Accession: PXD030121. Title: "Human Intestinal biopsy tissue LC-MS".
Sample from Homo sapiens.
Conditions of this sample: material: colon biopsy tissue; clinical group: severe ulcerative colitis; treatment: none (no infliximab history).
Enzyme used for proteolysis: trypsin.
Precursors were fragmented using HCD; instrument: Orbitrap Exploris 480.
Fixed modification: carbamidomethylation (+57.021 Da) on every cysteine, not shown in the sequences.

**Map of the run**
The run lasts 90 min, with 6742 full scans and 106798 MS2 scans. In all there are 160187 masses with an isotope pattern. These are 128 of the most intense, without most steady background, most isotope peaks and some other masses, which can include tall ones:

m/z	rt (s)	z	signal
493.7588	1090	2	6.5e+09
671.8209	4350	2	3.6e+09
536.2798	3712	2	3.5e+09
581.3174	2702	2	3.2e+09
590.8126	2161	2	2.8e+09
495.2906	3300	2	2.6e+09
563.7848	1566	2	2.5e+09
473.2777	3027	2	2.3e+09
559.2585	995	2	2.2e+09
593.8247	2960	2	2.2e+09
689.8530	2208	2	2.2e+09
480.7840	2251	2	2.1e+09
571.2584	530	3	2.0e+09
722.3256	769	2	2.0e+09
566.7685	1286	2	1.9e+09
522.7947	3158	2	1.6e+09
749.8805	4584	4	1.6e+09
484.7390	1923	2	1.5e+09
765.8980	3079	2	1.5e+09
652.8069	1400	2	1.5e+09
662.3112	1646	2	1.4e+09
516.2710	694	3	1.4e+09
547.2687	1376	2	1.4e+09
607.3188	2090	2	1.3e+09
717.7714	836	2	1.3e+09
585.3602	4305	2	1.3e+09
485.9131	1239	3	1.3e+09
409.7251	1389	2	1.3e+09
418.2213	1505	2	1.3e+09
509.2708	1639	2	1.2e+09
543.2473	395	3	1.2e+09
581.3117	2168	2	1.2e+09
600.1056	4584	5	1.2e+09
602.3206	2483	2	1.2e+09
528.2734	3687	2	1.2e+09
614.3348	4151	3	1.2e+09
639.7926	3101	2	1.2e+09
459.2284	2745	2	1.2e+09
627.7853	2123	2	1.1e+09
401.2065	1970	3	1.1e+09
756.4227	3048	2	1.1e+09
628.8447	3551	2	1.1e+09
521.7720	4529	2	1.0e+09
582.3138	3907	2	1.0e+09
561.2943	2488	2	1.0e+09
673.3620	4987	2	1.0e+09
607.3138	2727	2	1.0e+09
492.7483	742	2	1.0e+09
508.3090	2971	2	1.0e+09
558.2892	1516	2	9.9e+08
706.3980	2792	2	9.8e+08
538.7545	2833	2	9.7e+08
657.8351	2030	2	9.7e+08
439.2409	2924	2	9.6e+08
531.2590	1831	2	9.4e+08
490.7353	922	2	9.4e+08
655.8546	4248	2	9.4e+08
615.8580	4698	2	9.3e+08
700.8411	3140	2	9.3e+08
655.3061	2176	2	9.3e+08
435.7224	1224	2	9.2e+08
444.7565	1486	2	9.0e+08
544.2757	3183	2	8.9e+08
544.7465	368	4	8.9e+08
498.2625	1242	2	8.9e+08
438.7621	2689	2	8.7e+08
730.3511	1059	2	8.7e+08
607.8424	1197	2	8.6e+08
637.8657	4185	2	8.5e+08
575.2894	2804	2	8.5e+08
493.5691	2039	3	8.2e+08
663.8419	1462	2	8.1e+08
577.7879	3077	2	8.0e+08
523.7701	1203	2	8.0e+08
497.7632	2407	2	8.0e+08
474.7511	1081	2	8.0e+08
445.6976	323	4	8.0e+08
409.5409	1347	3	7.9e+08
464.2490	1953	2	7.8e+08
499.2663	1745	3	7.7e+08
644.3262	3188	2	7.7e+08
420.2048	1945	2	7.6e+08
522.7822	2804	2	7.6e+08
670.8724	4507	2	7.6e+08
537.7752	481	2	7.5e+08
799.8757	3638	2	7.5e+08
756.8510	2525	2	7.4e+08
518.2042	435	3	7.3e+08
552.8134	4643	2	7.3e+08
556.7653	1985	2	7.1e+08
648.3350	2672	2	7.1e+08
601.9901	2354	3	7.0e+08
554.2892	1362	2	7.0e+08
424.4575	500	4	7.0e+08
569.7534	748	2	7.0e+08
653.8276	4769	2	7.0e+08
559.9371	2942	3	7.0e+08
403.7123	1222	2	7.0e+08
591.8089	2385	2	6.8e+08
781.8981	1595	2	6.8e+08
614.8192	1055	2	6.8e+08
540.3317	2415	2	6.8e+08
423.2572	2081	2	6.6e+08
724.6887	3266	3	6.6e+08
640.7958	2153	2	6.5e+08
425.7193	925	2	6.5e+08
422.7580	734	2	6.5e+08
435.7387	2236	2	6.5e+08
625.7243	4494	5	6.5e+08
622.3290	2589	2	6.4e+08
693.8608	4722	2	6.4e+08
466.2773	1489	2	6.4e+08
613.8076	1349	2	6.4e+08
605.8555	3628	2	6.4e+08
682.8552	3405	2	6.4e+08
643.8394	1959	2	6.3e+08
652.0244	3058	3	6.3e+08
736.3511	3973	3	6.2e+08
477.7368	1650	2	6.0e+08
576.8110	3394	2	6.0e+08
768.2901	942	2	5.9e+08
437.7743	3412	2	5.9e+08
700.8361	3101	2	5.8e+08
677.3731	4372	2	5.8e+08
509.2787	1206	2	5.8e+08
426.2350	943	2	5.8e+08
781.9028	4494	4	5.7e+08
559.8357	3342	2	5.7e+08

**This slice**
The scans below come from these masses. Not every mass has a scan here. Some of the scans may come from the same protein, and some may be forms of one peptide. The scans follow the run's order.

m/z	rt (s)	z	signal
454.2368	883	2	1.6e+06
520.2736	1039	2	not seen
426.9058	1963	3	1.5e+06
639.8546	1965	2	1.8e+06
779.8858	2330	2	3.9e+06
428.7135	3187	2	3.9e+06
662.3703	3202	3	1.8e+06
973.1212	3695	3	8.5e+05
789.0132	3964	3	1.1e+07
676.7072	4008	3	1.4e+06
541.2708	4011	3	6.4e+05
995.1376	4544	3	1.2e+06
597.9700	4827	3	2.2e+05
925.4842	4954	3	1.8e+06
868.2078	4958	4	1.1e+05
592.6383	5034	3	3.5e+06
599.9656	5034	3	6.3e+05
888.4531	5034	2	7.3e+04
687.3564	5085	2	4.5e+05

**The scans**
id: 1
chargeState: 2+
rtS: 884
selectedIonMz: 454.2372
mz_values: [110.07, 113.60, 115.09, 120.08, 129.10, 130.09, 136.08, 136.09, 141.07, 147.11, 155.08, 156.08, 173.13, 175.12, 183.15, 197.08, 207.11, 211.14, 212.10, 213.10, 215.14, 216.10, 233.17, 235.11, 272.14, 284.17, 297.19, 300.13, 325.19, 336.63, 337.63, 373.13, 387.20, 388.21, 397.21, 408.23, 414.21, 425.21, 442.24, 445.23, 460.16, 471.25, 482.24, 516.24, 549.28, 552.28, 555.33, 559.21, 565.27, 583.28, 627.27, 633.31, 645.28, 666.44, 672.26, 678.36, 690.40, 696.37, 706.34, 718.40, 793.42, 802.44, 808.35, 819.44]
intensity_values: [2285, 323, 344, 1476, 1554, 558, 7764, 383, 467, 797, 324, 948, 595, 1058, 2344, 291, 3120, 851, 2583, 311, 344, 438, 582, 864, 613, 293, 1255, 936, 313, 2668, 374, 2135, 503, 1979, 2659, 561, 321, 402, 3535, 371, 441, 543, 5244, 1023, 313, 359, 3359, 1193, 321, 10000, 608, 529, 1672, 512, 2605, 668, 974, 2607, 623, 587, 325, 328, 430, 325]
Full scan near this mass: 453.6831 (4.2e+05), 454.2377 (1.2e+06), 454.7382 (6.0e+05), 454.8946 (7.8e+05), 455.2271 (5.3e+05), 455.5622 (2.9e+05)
Potential peptides:
  GGPLTGSYR - 99%
Source protein: Carbonic anhydrase 13 (CA13, Q8N1Q1)
Matched peaks: 175.12 -> y1, 425.21 -> y3, 482.24 -> y4, 583.28 -> y5, 696.37 -> y6, 793.42 -> y7, 397.21 -> y7^2, 212.10 -> b3, 325.19 -> b4, 565.27 -> y5-H2O, 678.36 -> y6-H2O, 388.21 -> y7-H2O^2, 408.23 -> b5-H2O, 552.28 -> b7-H2O, 297.19 -> a4, 445.23 -> precursor-H2O^2, 155.08 -> internal GP, 183.15 -> internal PL-CO, 211.14 -> internal PL, 215.14 -> internal LT, 136.08 -> imm Y

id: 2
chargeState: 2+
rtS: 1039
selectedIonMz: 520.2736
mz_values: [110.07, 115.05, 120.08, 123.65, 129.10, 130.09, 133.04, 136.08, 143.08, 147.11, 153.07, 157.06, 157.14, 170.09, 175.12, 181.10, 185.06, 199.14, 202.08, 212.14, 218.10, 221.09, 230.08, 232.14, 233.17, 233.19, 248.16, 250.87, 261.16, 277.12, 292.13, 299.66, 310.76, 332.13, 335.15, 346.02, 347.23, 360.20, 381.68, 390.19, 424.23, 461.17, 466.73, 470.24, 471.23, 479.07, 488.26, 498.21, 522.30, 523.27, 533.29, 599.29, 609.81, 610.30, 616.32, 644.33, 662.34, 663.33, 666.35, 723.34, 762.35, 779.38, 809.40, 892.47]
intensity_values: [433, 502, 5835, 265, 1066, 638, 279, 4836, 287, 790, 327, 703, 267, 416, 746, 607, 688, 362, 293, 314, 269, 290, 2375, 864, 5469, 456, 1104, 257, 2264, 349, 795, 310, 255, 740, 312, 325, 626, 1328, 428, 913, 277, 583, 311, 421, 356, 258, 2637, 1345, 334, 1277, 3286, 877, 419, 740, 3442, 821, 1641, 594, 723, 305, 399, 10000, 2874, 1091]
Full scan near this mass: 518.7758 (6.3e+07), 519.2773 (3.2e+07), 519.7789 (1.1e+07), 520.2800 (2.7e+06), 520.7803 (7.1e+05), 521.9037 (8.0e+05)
Potential peptides:
  FLYQQQGR - 99%
Source protein: HLA class II histocompatibility antigen gamma chain (CD74, P04233)
Matched peaks: 175.12 -> y1, 232.14 -> y2, 360.20 -> y3, 488.26 -> y4, 616.32 -> y5, 779.38 -> y6, 390.19 -> y6^2, 892.47 -> y7, 261.16 -> b2, 471.23 -> y4-NH3, 599.29 -> y5-NH3, 762.35 -> y6-NH3, 381.68 -> y6-NH3^2, 233.17 -> a2, 292.13 -> internal YQ, 120.08 -> imm F, 136.08 -> imm Y

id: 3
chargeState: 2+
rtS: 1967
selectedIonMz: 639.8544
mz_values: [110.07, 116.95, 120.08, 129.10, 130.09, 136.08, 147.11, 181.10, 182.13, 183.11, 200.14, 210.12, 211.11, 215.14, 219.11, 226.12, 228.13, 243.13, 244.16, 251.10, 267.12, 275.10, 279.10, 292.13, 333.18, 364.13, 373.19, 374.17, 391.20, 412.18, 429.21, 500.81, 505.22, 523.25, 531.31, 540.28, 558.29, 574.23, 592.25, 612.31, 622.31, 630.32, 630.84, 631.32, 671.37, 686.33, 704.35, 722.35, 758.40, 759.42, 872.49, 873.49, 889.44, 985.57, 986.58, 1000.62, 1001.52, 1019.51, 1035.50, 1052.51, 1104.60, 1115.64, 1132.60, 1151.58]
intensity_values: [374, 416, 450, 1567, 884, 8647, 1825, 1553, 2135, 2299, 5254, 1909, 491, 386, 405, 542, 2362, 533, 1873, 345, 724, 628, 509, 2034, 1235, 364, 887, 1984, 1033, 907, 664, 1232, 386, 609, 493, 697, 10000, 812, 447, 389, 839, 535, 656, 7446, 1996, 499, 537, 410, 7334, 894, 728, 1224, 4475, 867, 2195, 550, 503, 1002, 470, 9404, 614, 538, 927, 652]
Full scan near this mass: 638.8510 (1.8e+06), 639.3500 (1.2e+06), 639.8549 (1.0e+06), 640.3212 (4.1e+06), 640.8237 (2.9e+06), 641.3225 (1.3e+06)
Potential peptides:
  YDSSLRPLSIK - 98%
Source protein: Carbonic anhydrase 13 (CA13, Q8N1Q1)
Matched peaks: 147.11 -> y1, 1000.62 -> y9, 500.81 -> y9^2, 1115.64 -> y10, 279.10 -> b2, 722.35 -> b6, 1019.51 -> b9, 1132.60 -> b10, 129.10 -> y1-H2O, 130.09 -> y1-NH3, 704.35 -> b6-H2O, 1001.52 -> b9-H2O, 558.29 -> b10-NH3^2, 251.10 -> a2, 1104.60 -> a10, 630.84 -> precursor-H2O^2, 136.08 -> imm Y
Looks chimeric with: QVYMSLPQGEK (2+, m/z 640.32): 228.13 -> b2, 333.18 -> y3, 391.20 -> b3, 671.37 -> y6, 758.40 -> y7, 889.44 -> y8, 1052.51 -> y9, 1151.58 -> y10

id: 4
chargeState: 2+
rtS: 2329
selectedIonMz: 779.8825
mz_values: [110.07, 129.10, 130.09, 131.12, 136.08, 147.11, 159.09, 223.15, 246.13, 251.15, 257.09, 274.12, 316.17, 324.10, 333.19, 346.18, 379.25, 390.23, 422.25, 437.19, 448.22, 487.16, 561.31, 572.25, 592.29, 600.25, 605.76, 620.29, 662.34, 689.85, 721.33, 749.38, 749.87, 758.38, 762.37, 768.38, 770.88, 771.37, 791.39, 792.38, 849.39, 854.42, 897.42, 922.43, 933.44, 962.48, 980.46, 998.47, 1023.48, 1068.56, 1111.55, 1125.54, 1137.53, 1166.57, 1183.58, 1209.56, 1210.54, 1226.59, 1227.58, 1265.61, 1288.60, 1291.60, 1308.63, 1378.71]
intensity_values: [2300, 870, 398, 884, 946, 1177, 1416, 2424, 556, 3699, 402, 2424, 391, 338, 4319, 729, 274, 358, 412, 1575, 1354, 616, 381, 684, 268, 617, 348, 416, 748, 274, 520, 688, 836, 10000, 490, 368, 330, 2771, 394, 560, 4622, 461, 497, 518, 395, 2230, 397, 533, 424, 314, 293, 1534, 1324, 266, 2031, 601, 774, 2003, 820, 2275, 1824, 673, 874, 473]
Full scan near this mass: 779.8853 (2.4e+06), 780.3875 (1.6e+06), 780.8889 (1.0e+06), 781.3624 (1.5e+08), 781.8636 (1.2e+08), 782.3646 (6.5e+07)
Potential peptides:
  HLK(+43.01)NTMETIDWK - 90%
Source protein: HLA class II histocompatibility antigen gamma chain (CD74, P04233)
Matched peaks: 147.11 -> y1, 333.19 -> y2, 448.22 -> y3, 561.31 -> y4, 662.34 -> y5, 791.39 -> y6, 922.43 -> y7, 1023.48 -> y8, 1137.53 -> y9, 1308.63 -> y10, 251.15 -> b2, 422.25 -> b3, 768.38 -> b6, 897.42 -> b7, 998.47 -> b8, 1111.55 -> b9, 1226.59 -> b10, 129.10 -> y1-H2O, 130.09 -> y1-NH3, 316.17 -> y2-NH3, 1291.60 -> y10-NH3, 980.46 -> b8-H2O, 1209.56 -> b10-NH3, 223.15 -> a2, 770.88 -> precursor-H2O^2, 771.37 -> precursor-NH3^2, 110.07 -> imm H, 159.09 -> imm W

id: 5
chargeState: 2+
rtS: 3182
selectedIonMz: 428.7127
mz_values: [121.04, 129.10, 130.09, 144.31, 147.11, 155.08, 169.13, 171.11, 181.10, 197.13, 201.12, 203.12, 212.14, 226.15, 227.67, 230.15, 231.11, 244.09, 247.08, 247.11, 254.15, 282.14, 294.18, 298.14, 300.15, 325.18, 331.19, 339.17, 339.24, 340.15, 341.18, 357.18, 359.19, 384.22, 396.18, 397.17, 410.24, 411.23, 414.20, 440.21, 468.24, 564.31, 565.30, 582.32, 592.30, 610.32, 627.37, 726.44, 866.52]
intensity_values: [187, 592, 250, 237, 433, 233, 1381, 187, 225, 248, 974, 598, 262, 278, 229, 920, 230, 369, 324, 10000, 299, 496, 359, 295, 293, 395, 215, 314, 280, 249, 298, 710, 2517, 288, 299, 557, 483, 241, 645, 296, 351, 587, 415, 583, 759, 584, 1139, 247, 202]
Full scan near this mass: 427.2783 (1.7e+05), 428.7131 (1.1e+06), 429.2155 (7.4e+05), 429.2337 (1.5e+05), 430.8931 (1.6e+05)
Potential peptides:
  QDLGPVPM - 95%
Source protein: HLA class II histocompatibility antigen gamma chain (CD74, P04233)
Matched peaks: 247.11 -> y2, 244.09 -> b2, 357.18 -> b3, 414.20 -> b4, 610.32 -> b6, 339.17 -> b3-H2O, 340.15 -> b3-NH3, 396.18 -> b4-H2O, 397.17 -> b4-NH3, 592.30 -> b6-H2O, 582.32 -> a6, 155.08 -> internal GP, 169.13 -> internal PV-CO, 171.11 -> internal LG, 197.13 -> internal PV, 254.15 -> internal GPV, 294.18 -> internal PVP

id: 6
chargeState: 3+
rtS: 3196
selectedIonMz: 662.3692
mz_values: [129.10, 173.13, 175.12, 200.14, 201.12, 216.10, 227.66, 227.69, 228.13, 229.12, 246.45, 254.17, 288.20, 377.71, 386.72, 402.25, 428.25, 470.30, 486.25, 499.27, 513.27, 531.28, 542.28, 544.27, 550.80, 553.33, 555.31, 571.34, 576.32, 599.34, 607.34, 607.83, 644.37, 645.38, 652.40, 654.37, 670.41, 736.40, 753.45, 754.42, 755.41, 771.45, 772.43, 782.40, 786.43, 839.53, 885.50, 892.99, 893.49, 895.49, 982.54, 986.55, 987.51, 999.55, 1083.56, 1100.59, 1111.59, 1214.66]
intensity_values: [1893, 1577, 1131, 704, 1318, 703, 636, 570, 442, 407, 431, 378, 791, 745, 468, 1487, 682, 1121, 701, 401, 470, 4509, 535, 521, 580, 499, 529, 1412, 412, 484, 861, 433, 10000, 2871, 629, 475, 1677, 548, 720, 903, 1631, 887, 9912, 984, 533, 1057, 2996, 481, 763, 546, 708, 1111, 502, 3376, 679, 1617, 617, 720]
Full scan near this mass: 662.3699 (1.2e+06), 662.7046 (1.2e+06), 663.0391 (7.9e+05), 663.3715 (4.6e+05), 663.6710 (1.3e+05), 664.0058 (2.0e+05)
Potential peptides:
  LDKLTVTSQNLQLENLR - 99%
Source protein: HLA class II histocompatibility antigen gamma chain (CD74, P04233)
Matched peaks: 175.12 -> y1, 288.20 -> y2, 402.25 -> y3, 531.28 -> y4, 644.37 -> y5, 772.43 -> y6, 386.72 -> y6^2, 885.50 -> y7, 999.55 -> y8, 1214.66 -> y10, 607.83 -> y10^2, 229.12 -> b2, 470.30 -> b4, 571.34 -> b5, 670.41 -> b6, 771.45 -> b7, 986.55 -> b9, 1100.59 -> b10, 550.80 -> b10^2, 607.34 -> b11^2, 513.27 -> y4-H2O, 754.42 -> y6-H2O, 755.41 -> y6-NH3, 982.54 -> y8-NH3, 555.31 -> y9-H2O^2, 553.33 -> b5-H2O, 652.40 -> b6-H2O, 753.45 -> b7-H2O, 377.71 -> b7-NH3^2, 1083.56 -> b10-NH3, 542.28 -> b10-NH3^2, 201.12 -> a2, 200.14 -> internal NL-CO, 216.10 -> internal SQ, 228.13 -> internal NL

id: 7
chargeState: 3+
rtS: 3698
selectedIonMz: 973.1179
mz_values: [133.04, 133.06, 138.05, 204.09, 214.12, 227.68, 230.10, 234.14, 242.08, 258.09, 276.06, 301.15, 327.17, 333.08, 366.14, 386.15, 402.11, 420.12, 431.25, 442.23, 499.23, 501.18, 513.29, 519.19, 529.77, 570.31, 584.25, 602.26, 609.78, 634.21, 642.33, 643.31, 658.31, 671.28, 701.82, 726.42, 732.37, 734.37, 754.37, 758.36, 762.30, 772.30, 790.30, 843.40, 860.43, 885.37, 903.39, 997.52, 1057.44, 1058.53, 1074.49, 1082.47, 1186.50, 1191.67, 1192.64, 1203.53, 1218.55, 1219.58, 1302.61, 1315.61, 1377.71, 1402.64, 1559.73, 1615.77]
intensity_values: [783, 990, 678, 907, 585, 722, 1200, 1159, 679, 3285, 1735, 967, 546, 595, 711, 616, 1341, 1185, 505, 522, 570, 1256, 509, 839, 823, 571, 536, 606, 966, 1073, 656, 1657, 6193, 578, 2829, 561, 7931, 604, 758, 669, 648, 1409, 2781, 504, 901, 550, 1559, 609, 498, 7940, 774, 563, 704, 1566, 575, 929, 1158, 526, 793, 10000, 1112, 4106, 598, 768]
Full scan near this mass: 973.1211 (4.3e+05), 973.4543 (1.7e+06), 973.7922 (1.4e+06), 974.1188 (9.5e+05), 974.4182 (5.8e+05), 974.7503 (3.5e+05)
Potential peptides:
  DCGSVDGVIK(+43.01)EVNVSPCPTQPCQLSK - 90%
Source protein: NPC intracellular cholesterol transporter 2 (NPC2, P61916)
Matched peaks: 234.14 -> y2, 732.37 -> y6, 860.43 -> y7, 1058.53 -> y9, 529.77 -> y9^2, 1218.55 -> y10, 609.78 -> y10^2, 1315.61 -> y11, 658.31 -> y11^2, 1402.64 -> y12, 701.82 -> y12^2, 1615.77 -> y14, 276.06 -> b2, 333.08 -> b3, 420.12 -> b4, 519.19 -> b5, 634.21 -> b6, 790.30 -> b8, 903.39 -> b9, 1074.49 -> b10, 1203.53 -> b11, 602.26 -> b11^2, 1302.61 -> b12, 758.36 -> b14^2, 843.40 -> y7-NH3, 402.11 -> b4-H2O, 501.18 -> b5-H2O, 772.30 -> b8-H2O, 885.37 -> b9-H2O, 1186.50 -> b11-NH3, 762.30 -> a8, 214.12 -> internal VN, 230.10 -> internal PC-CO, 258.09 -> internal PC, 301.15 -> internal K(+43.01)E, 327.17 -> internal PTQ, 386.15 -> internal QPC, 442.23 -> internal EVNV, 499.23 -> internal PCQL, 584.25 -> internal PCPTQ, 133.04 -> imm C(cam)

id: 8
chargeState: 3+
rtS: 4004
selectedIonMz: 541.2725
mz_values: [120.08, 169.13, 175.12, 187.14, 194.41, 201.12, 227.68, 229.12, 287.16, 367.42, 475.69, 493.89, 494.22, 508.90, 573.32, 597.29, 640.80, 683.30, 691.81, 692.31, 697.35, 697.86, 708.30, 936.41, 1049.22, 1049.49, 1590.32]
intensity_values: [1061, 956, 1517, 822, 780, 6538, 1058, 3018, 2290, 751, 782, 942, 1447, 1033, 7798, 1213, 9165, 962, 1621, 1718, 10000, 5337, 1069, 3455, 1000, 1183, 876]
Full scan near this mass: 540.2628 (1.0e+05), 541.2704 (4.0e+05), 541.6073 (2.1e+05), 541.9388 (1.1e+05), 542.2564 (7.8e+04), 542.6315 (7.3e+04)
Potential peptides:
  DLISNNEQLPMLGR, carrying a sodium ion in place of a proton (+21.982 Da) at an undetermined site - 40%
Source protein: HLA class II histocompatibility antigen gamma chain (CD74, P04233), if the peptide is right
Matched peaks: 175.12 -> y1, 573.32 -> y5, 287.16 -> y5^2, 597.29 -> y10^2, 640.80 -> y11^2, 697.35 -> y12^2, 229.12 -> b2, 936.41 -> b8, 1049.49 -> b9, 201.12 -> a2

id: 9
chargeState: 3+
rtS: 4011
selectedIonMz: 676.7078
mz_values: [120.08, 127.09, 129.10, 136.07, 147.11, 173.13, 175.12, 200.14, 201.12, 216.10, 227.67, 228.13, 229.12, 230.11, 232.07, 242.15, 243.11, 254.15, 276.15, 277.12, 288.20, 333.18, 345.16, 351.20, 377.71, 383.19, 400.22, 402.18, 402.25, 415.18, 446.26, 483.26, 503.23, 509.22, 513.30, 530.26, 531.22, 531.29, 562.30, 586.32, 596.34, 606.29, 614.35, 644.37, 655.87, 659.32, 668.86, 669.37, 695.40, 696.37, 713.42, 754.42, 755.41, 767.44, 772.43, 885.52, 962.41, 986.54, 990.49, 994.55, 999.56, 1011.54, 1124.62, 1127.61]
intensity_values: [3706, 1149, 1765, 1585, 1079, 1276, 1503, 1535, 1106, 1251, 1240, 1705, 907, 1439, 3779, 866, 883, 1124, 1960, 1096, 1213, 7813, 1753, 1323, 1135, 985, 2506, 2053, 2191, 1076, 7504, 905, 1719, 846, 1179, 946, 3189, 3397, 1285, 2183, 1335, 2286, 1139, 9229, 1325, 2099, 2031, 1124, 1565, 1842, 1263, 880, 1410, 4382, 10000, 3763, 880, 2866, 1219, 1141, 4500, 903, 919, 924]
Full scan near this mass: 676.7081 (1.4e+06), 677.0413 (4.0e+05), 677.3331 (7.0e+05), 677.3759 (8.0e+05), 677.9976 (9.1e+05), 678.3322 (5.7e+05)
Against scan 6, the neutral mass is about 43.02 Da heavier. Recurring here: that scan's y1, y2, y3, y4, y5, y6, y7 and y8. Shifted by that mass: that scan's b5 to 614.35, b6 to 713.42.
Potential peptides:
  LDK(+43.01)LTVTSQNLQLENLR - 90%
Source protein: HLA class II histocompatibility antigen gamma chain (CD74, P04233)
Matched peaks: 175.12 -> y1, 288.20 -> y2, 402.25 -> y3, 531.29 -> y4, 644.37 -> y5, 772.43 -> y6, 885.52 -> y7, 999.56 -> y8, 1127.61 -> y9, 229.12 -> b2, 400.22 -> b3, 513.30 -> b4, 614.35 -> b5, 713.42 -> b6, 754.42 -> y6-H2O, 755.41 -> y6-NH3, 377.71 -> y6-H2O^2, 383.19 -> b3-NH3, 596.34 -> b5-H2O, 695.40 -> b6-H2O, 1011.54 -> b9-H2O, 201.12 -> a2

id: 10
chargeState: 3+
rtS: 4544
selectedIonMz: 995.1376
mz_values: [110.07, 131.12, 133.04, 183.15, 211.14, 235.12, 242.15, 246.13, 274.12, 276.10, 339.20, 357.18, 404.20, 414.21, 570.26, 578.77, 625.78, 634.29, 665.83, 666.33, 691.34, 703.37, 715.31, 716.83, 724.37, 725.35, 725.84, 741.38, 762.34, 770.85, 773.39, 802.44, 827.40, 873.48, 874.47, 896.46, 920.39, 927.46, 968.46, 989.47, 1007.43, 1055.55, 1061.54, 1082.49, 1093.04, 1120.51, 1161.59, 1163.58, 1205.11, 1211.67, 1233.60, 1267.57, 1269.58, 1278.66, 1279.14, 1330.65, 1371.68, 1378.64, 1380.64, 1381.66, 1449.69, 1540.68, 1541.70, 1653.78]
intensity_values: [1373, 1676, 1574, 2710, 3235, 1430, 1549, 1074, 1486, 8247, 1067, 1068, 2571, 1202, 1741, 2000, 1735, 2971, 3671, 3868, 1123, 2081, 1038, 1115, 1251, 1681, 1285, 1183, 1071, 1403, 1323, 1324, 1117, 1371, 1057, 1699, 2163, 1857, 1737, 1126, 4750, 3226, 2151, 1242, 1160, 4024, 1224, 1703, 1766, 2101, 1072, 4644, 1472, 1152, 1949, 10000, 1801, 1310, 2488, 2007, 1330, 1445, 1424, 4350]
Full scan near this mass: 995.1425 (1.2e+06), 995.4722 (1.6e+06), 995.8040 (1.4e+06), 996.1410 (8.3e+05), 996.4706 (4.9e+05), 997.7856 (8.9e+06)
Potential peptides:
  IYHPNVDENGQICLPIISSENWKPC - 99%
Source protein: Ubiquitin/ISG15-conjugating enzyme E2 L6 (UBE2L6, O14933)
Matched peaks: 276.10 -> y2, 404.20 -> y3, 920.39 -> y7, 1007.43 -> y8, 1120.51 -> y9, 1233.60 -> y10, 1330.65 -> y11, 665.83 -> y11^2, 414.21 -> b3, 724.37 -> b6, 968.46 -> b8, 1082.49 -> b9, 570.26 -> b10^2, 1267.57 -> b11, 634.29 -> b11^2, 1380.64 -> b12, 1540.68 -> b13, 770.85 -> b13^2, 1653.78 -> b14, 827.40 -> b14^2, 625.78 -> b11-NH3^2, 762.34 -> b13-NH3^2, 989.47 -> precursor-NH3^3, 183.15 -> internal LP-CO, 211.14 -> internal LP, 235.12 -> internal HP, 242.15 -> internal QI, 246.13 -> internal IC-CO, 274.12 -> internal IC, 110.07 -> imm H, 133.04 -> imm C(cam), 666.33 -> y11^2+i

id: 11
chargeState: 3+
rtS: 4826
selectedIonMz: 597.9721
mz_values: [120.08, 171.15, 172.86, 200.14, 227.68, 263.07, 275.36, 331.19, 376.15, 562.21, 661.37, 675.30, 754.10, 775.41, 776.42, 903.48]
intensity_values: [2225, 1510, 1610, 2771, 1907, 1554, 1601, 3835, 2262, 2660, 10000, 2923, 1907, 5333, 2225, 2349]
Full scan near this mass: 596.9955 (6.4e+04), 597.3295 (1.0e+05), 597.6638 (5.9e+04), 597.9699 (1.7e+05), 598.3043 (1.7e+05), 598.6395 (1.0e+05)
Potential peptides:
  M(+15.99)DLADLLTQNPELFR - 99%
Source protein: Ubiquitin/ISG15-conjugating enzyme E2 L6 (UBE2L6, O14933)
Matched peaks: 661.37 -> y5, 331.19 -> y5^2, 775.41 -> y6, 903.48 -> y7, 263.07 -> b2, 376.15 -> b3, 562.21 -> b5, 675.30 -> b6, 120.08 -> imm F

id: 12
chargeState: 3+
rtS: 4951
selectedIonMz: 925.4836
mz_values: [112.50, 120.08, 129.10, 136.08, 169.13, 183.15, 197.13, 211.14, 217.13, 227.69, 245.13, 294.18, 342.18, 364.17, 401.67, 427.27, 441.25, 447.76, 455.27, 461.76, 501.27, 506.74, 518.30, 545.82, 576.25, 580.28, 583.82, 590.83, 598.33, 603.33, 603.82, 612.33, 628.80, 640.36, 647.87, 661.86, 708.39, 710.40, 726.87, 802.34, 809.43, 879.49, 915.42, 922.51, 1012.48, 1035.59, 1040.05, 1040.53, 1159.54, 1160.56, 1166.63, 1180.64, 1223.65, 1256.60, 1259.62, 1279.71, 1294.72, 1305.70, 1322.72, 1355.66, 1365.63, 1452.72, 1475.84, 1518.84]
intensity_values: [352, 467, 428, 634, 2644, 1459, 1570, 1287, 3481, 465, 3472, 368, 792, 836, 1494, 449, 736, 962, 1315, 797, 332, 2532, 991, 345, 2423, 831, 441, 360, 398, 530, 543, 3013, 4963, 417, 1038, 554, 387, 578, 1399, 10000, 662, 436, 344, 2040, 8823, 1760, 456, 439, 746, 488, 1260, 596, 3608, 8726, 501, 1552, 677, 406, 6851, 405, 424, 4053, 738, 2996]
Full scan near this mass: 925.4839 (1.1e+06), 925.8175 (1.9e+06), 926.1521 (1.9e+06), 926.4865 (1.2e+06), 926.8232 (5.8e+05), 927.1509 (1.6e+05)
Potential peptides:
  SSK(+43.01)AVVHGILMGVPVPFPIPEPDGCK - 85%
Source protein: NPC intracellular cholesterol transporter 2 (NPC2, P61916)
Matched peaks: 364.17 -> y3, 576.25 -> y5, 802.34 -> y7, 401.67 -> y7^2, 915.42 -> y8, 1012.48 -> y9, 506.74 -> y9^2, 1159.54 -> y10, 580.28 -> y10^2, 1256.60 -> y11, 628.80 -> y11^2, 1355.66 -> y12, 1452.72 -> y13, 726.87 -> y13^2, 809.43 -> b8, 922.51 -> b9, 461.76 -> b9^2, 1035.59 -> b10, 518.30 -> b10^2, 1166.63 -> b11, 583.82 -> b11^2, 1223.65 -> b12, 612.33 -> b12^2, 1322.72 -> b13, 661.86 -> b13^2, 710.40 -> b14^2, 1518.84 -> b15, 129.10 -> y1-H2O, 603.33 -> b12-H2O^2, 603.82 -> b12-NH3^2, 1305.70 -> b13-NH3, 169.13 -> internal VP-CO, 183.15 -> internal PI-CO, 197.13 -> internal VP, 211.14 -> internal PI, 217.13 -> internal PF-CO, 245.13 -> internal PF, 294.18 -> internal PVP, 342.18 -> internal PFP, 441.25 -> internal PVPF, 455.27 -> internal PFPI, 120.08 -> imm F

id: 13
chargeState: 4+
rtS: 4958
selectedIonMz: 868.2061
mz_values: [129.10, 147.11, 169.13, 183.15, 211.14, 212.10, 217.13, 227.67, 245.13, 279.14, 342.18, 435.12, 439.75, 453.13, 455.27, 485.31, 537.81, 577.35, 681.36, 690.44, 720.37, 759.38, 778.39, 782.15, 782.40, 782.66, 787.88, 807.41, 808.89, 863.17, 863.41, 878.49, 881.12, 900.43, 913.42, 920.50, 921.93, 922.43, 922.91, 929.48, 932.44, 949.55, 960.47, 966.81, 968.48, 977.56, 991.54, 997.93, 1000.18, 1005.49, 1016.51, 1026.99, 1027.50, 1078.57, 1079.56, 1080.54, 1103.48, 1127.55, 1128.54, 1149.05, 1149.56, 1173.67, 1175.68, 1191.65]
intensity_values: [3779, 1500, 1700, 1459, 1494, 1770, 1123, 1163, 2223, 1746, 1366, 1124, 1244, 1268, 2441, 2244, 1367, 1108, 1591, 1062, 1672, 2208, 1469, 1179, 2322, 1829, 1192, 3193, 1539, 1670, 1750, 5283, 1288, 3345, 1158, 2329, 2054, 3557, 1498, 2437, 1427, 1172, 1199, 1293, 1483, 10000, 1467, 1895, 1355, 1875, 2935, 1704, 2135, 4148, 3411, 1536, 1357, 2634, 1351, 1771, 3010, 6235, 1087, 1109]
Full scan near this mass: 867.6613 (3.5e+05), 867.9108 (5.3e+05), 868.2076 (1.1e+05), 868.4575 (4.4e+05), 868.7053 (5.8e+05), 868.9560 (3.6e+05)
Potential peptides:
  AVVHGILMGVPVPFPIPEPDGCK(+43.01)SGINCPIQK - 40%
Source protein: NPC intracellular cholesterol transporter 2 (NPC2, P61916), if the peptide is right
Matched peaks: 147.11 -> y1, 485.31 -> y4, 759.38 -> y6, 929.48 -> y8, 1016.51 -> y9, 808.89 -> y14^2, 921.93 -> y16^2, 1026.99 -> y18^2, 1149.05 -> y20^2, 577.35 -> b6, 690.44 -> b7, 878.49 -> b9, 439.75 -> b9^2, 977.56 -> b10, 537.81 -> b11^2, 1173.67 -> b12, 129.10 -> y1-H2O, 913.42 -> y16-NH3^2, 342.18 -> internal PFP, 455.27 -> internal PFPI, 681.36 -> internal PFPIPE, 922.43 -> y16^2+i, 1149.56 -> y20^2+i

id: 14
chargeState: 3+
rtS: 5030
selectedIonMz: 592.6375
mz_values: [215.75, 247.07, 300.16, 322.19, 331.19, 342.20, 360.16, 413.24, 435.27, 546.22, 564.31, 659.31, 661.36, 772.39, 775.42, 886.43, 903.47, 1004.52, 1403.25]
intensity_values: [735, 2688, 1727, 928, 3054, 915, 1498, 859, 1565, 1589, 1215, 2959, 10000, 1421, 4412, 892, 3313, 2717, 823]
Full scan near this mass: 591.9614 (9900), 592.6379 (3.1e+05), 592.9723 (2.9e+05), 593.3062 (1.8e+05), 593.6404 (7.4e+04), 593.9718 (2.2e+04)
Against scan 11, this peptide measures about 16.00 Da lighter. Recurring here: scan 11's y5, y5^2, y6 and y7. Moved by the same mass: that scan's b2 to 247.07, b6 to 659.31.
Potential peptides:
  MDLADLLTQNPELFR - 99%
Source protein: Ubiquitin/ISG15-conjugating enzyme E2 L6 (UBE2L6, O14933)
Matched peaks: 322.19 -> y2, 435.27 -> y3, 564.31 -> y4, 661.36 -> y5, 331.19 -> y5^2, 775.42 -> y6, 903.47 -> y7, 1004.52 -> y8, 247.07 -> b2, 360.16 -> b3, 546.22 -> b5, 659.31 -> b6, 772.39 -> b7, 886.43 -> y7-NH3, 300.16 -> internal DLA, 342.20 -> internal DLL, 413.24 -> internal LADL

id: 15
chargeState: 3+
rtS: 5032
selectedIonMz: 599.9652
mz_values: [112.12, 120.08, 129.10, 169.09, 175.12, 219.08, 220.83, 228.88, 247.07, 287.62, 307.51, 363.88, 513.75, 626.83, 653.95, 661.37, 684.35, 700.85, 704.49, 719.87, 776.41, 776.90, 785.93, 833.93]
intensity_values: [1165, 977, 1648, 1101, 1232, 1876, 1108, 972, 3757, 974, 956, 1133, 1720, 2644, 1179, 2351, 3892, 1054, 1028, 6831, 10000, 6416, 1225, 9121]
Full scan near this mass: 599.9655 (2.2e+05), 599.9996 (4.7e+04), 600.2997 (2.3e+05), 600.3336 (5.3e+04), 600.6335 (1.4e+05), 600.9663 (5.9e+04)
Potential peptides:
  MDLADLLTQNPELFR, carrying a sodium ion in place of a proton (+21.982 Da) at an undetermined site - 90%
Source protein: Ubiquitin/ISG15-conjugating enzyme E2 L6 (UBE2L6, O14933)
Matched peaks: 175.12 -> y1, 513.75 -> y8^2, 626.83 -> y10^2, 684.35 -> y11^2, 719.87 -> y12^2, 776.41 -> y13^2, 833.93 -> y14^2, 247.07 -> b2, 219.08 -> a2, 120.08 -> imm F

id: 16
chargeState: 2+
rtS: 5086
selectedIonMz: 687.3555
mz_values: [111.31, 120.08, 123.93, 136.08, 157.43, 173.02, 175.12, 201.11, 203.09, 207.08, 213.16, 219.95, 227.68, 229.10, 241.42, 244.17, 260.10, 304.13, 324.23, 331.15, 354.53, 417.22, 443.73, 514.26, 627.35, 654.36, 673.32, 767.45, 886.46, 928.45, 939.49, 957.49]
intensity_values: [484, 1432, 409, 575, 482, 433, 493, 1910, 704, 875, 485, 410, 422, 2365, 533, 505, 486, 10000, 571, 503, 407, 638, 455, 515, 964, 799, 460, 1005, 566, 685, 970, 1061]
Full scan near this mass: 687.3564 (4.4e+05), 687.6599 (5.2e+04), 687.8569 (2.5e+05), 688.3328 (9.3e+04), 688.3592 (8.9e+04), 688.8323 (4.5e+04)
Potential peptides:
  MATPLLMQALPMG - 99%
Source protein: HLA class II histocompatibility antigen gamma chain (CD74, P04233)
Matched peaks: 207.08 -> y2, 417.22 -> y4, 203.09 -> b2, 304.13 -> b3, 627.35 -> b6, 886.46 -> b8, 957.49 -> b9, 939.49 -> b9-H2O, 201.11 -> internal PM-CO, 229.10 -> internal PM, 260.10 -> internal MQ, 324.23 -> internal PLL, 654.36 -> internal PLLMQA

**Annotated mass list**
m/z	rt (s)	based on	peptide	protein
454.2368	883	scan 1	GGPLTGSYR	CA13
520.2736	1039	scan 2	FLYQQQGR	CD74
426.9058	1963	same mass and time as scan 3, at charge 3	YDSSLRPLSIK	CA13
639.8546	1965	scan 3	YDSSLRPLSIK	CA13
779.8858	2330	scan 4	HLK(+43.01)NTMETIDWK	CD74
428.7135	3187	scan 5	QDLGPVPM	CD74
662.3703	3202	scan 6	LDKLTVTSQNLQLENLR	CD74
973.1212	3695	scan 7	DCGSVDGVIK(+43.01)EVNVSPCPTQPCQLSK	NPC2
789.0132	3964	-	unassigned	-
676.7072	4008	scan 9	LDK(+43.01)LTVTSQNLQLENLR	CD74
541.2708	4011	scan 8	DLISNNEQLPMLGR with a sodium ion in place of a proton (+21.982 Da) (unlocalised) (only a guess)	CD74, if the peptide is right
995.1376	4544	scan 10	IYHPNVDENGQICLPIISSENWKPC	UBE2L6
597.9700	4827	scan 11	M(+15.99)DLADLLTQNPELFR	UBE2L6
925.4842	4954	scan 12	SSK(+43.01)AVVHGILMGVPVPFPIPEPDGCK	NPC2
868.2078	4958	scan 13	AVVHGILMGVPVPFPIPEPDGCK(+43.01)SGINCPIQK (only a guess)	NPC2, if the peptide is right
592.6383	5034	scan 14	MDLADLLTQNPELFR	UBE2L6
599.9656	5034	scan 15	MDLADLLTQNPELFR with a sodium ion in place of a proton (+21.982 Da) (unlocalised)	UBE2L6
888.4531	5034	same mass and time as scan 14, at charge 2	MDLADLLTQNPELFR	UBE2L6
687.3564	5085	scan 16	MATPLLMQALPMG	CD74

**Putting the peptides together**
- Scans 1 and 3: 2 peptides of Carbonic anhydrase 13 (CA13, Q8N1Q1). These scans cover residues 41-51 and 82-90 of its 262 residues.
- Scans 2, 4, 5, 6, 9 and 16: 5 peptides of HLA class II histocompatibility antigen gamma chain (CD74, P04233). These scans cover residues 70-94, 109-121, 168-179 and 289-296 of its 296 residues. Scan 8 may belong here too.
- Scans 7 and 12: 2 peptides of NPC intracellular cholesterol transporter 2 (NPC2, P61916). These scans cover residues 26-51 and 69-94 of its 151 residues. Scan 13 may belong here too.
- Scans 10, 11, 14 and 15: 2 peptides of Ubiquitin/ISG15-conjugating enzyme E2 L6 (UBE2L6, O14933). These scans cover residues 74-98 and 123-137 of its 153 residues.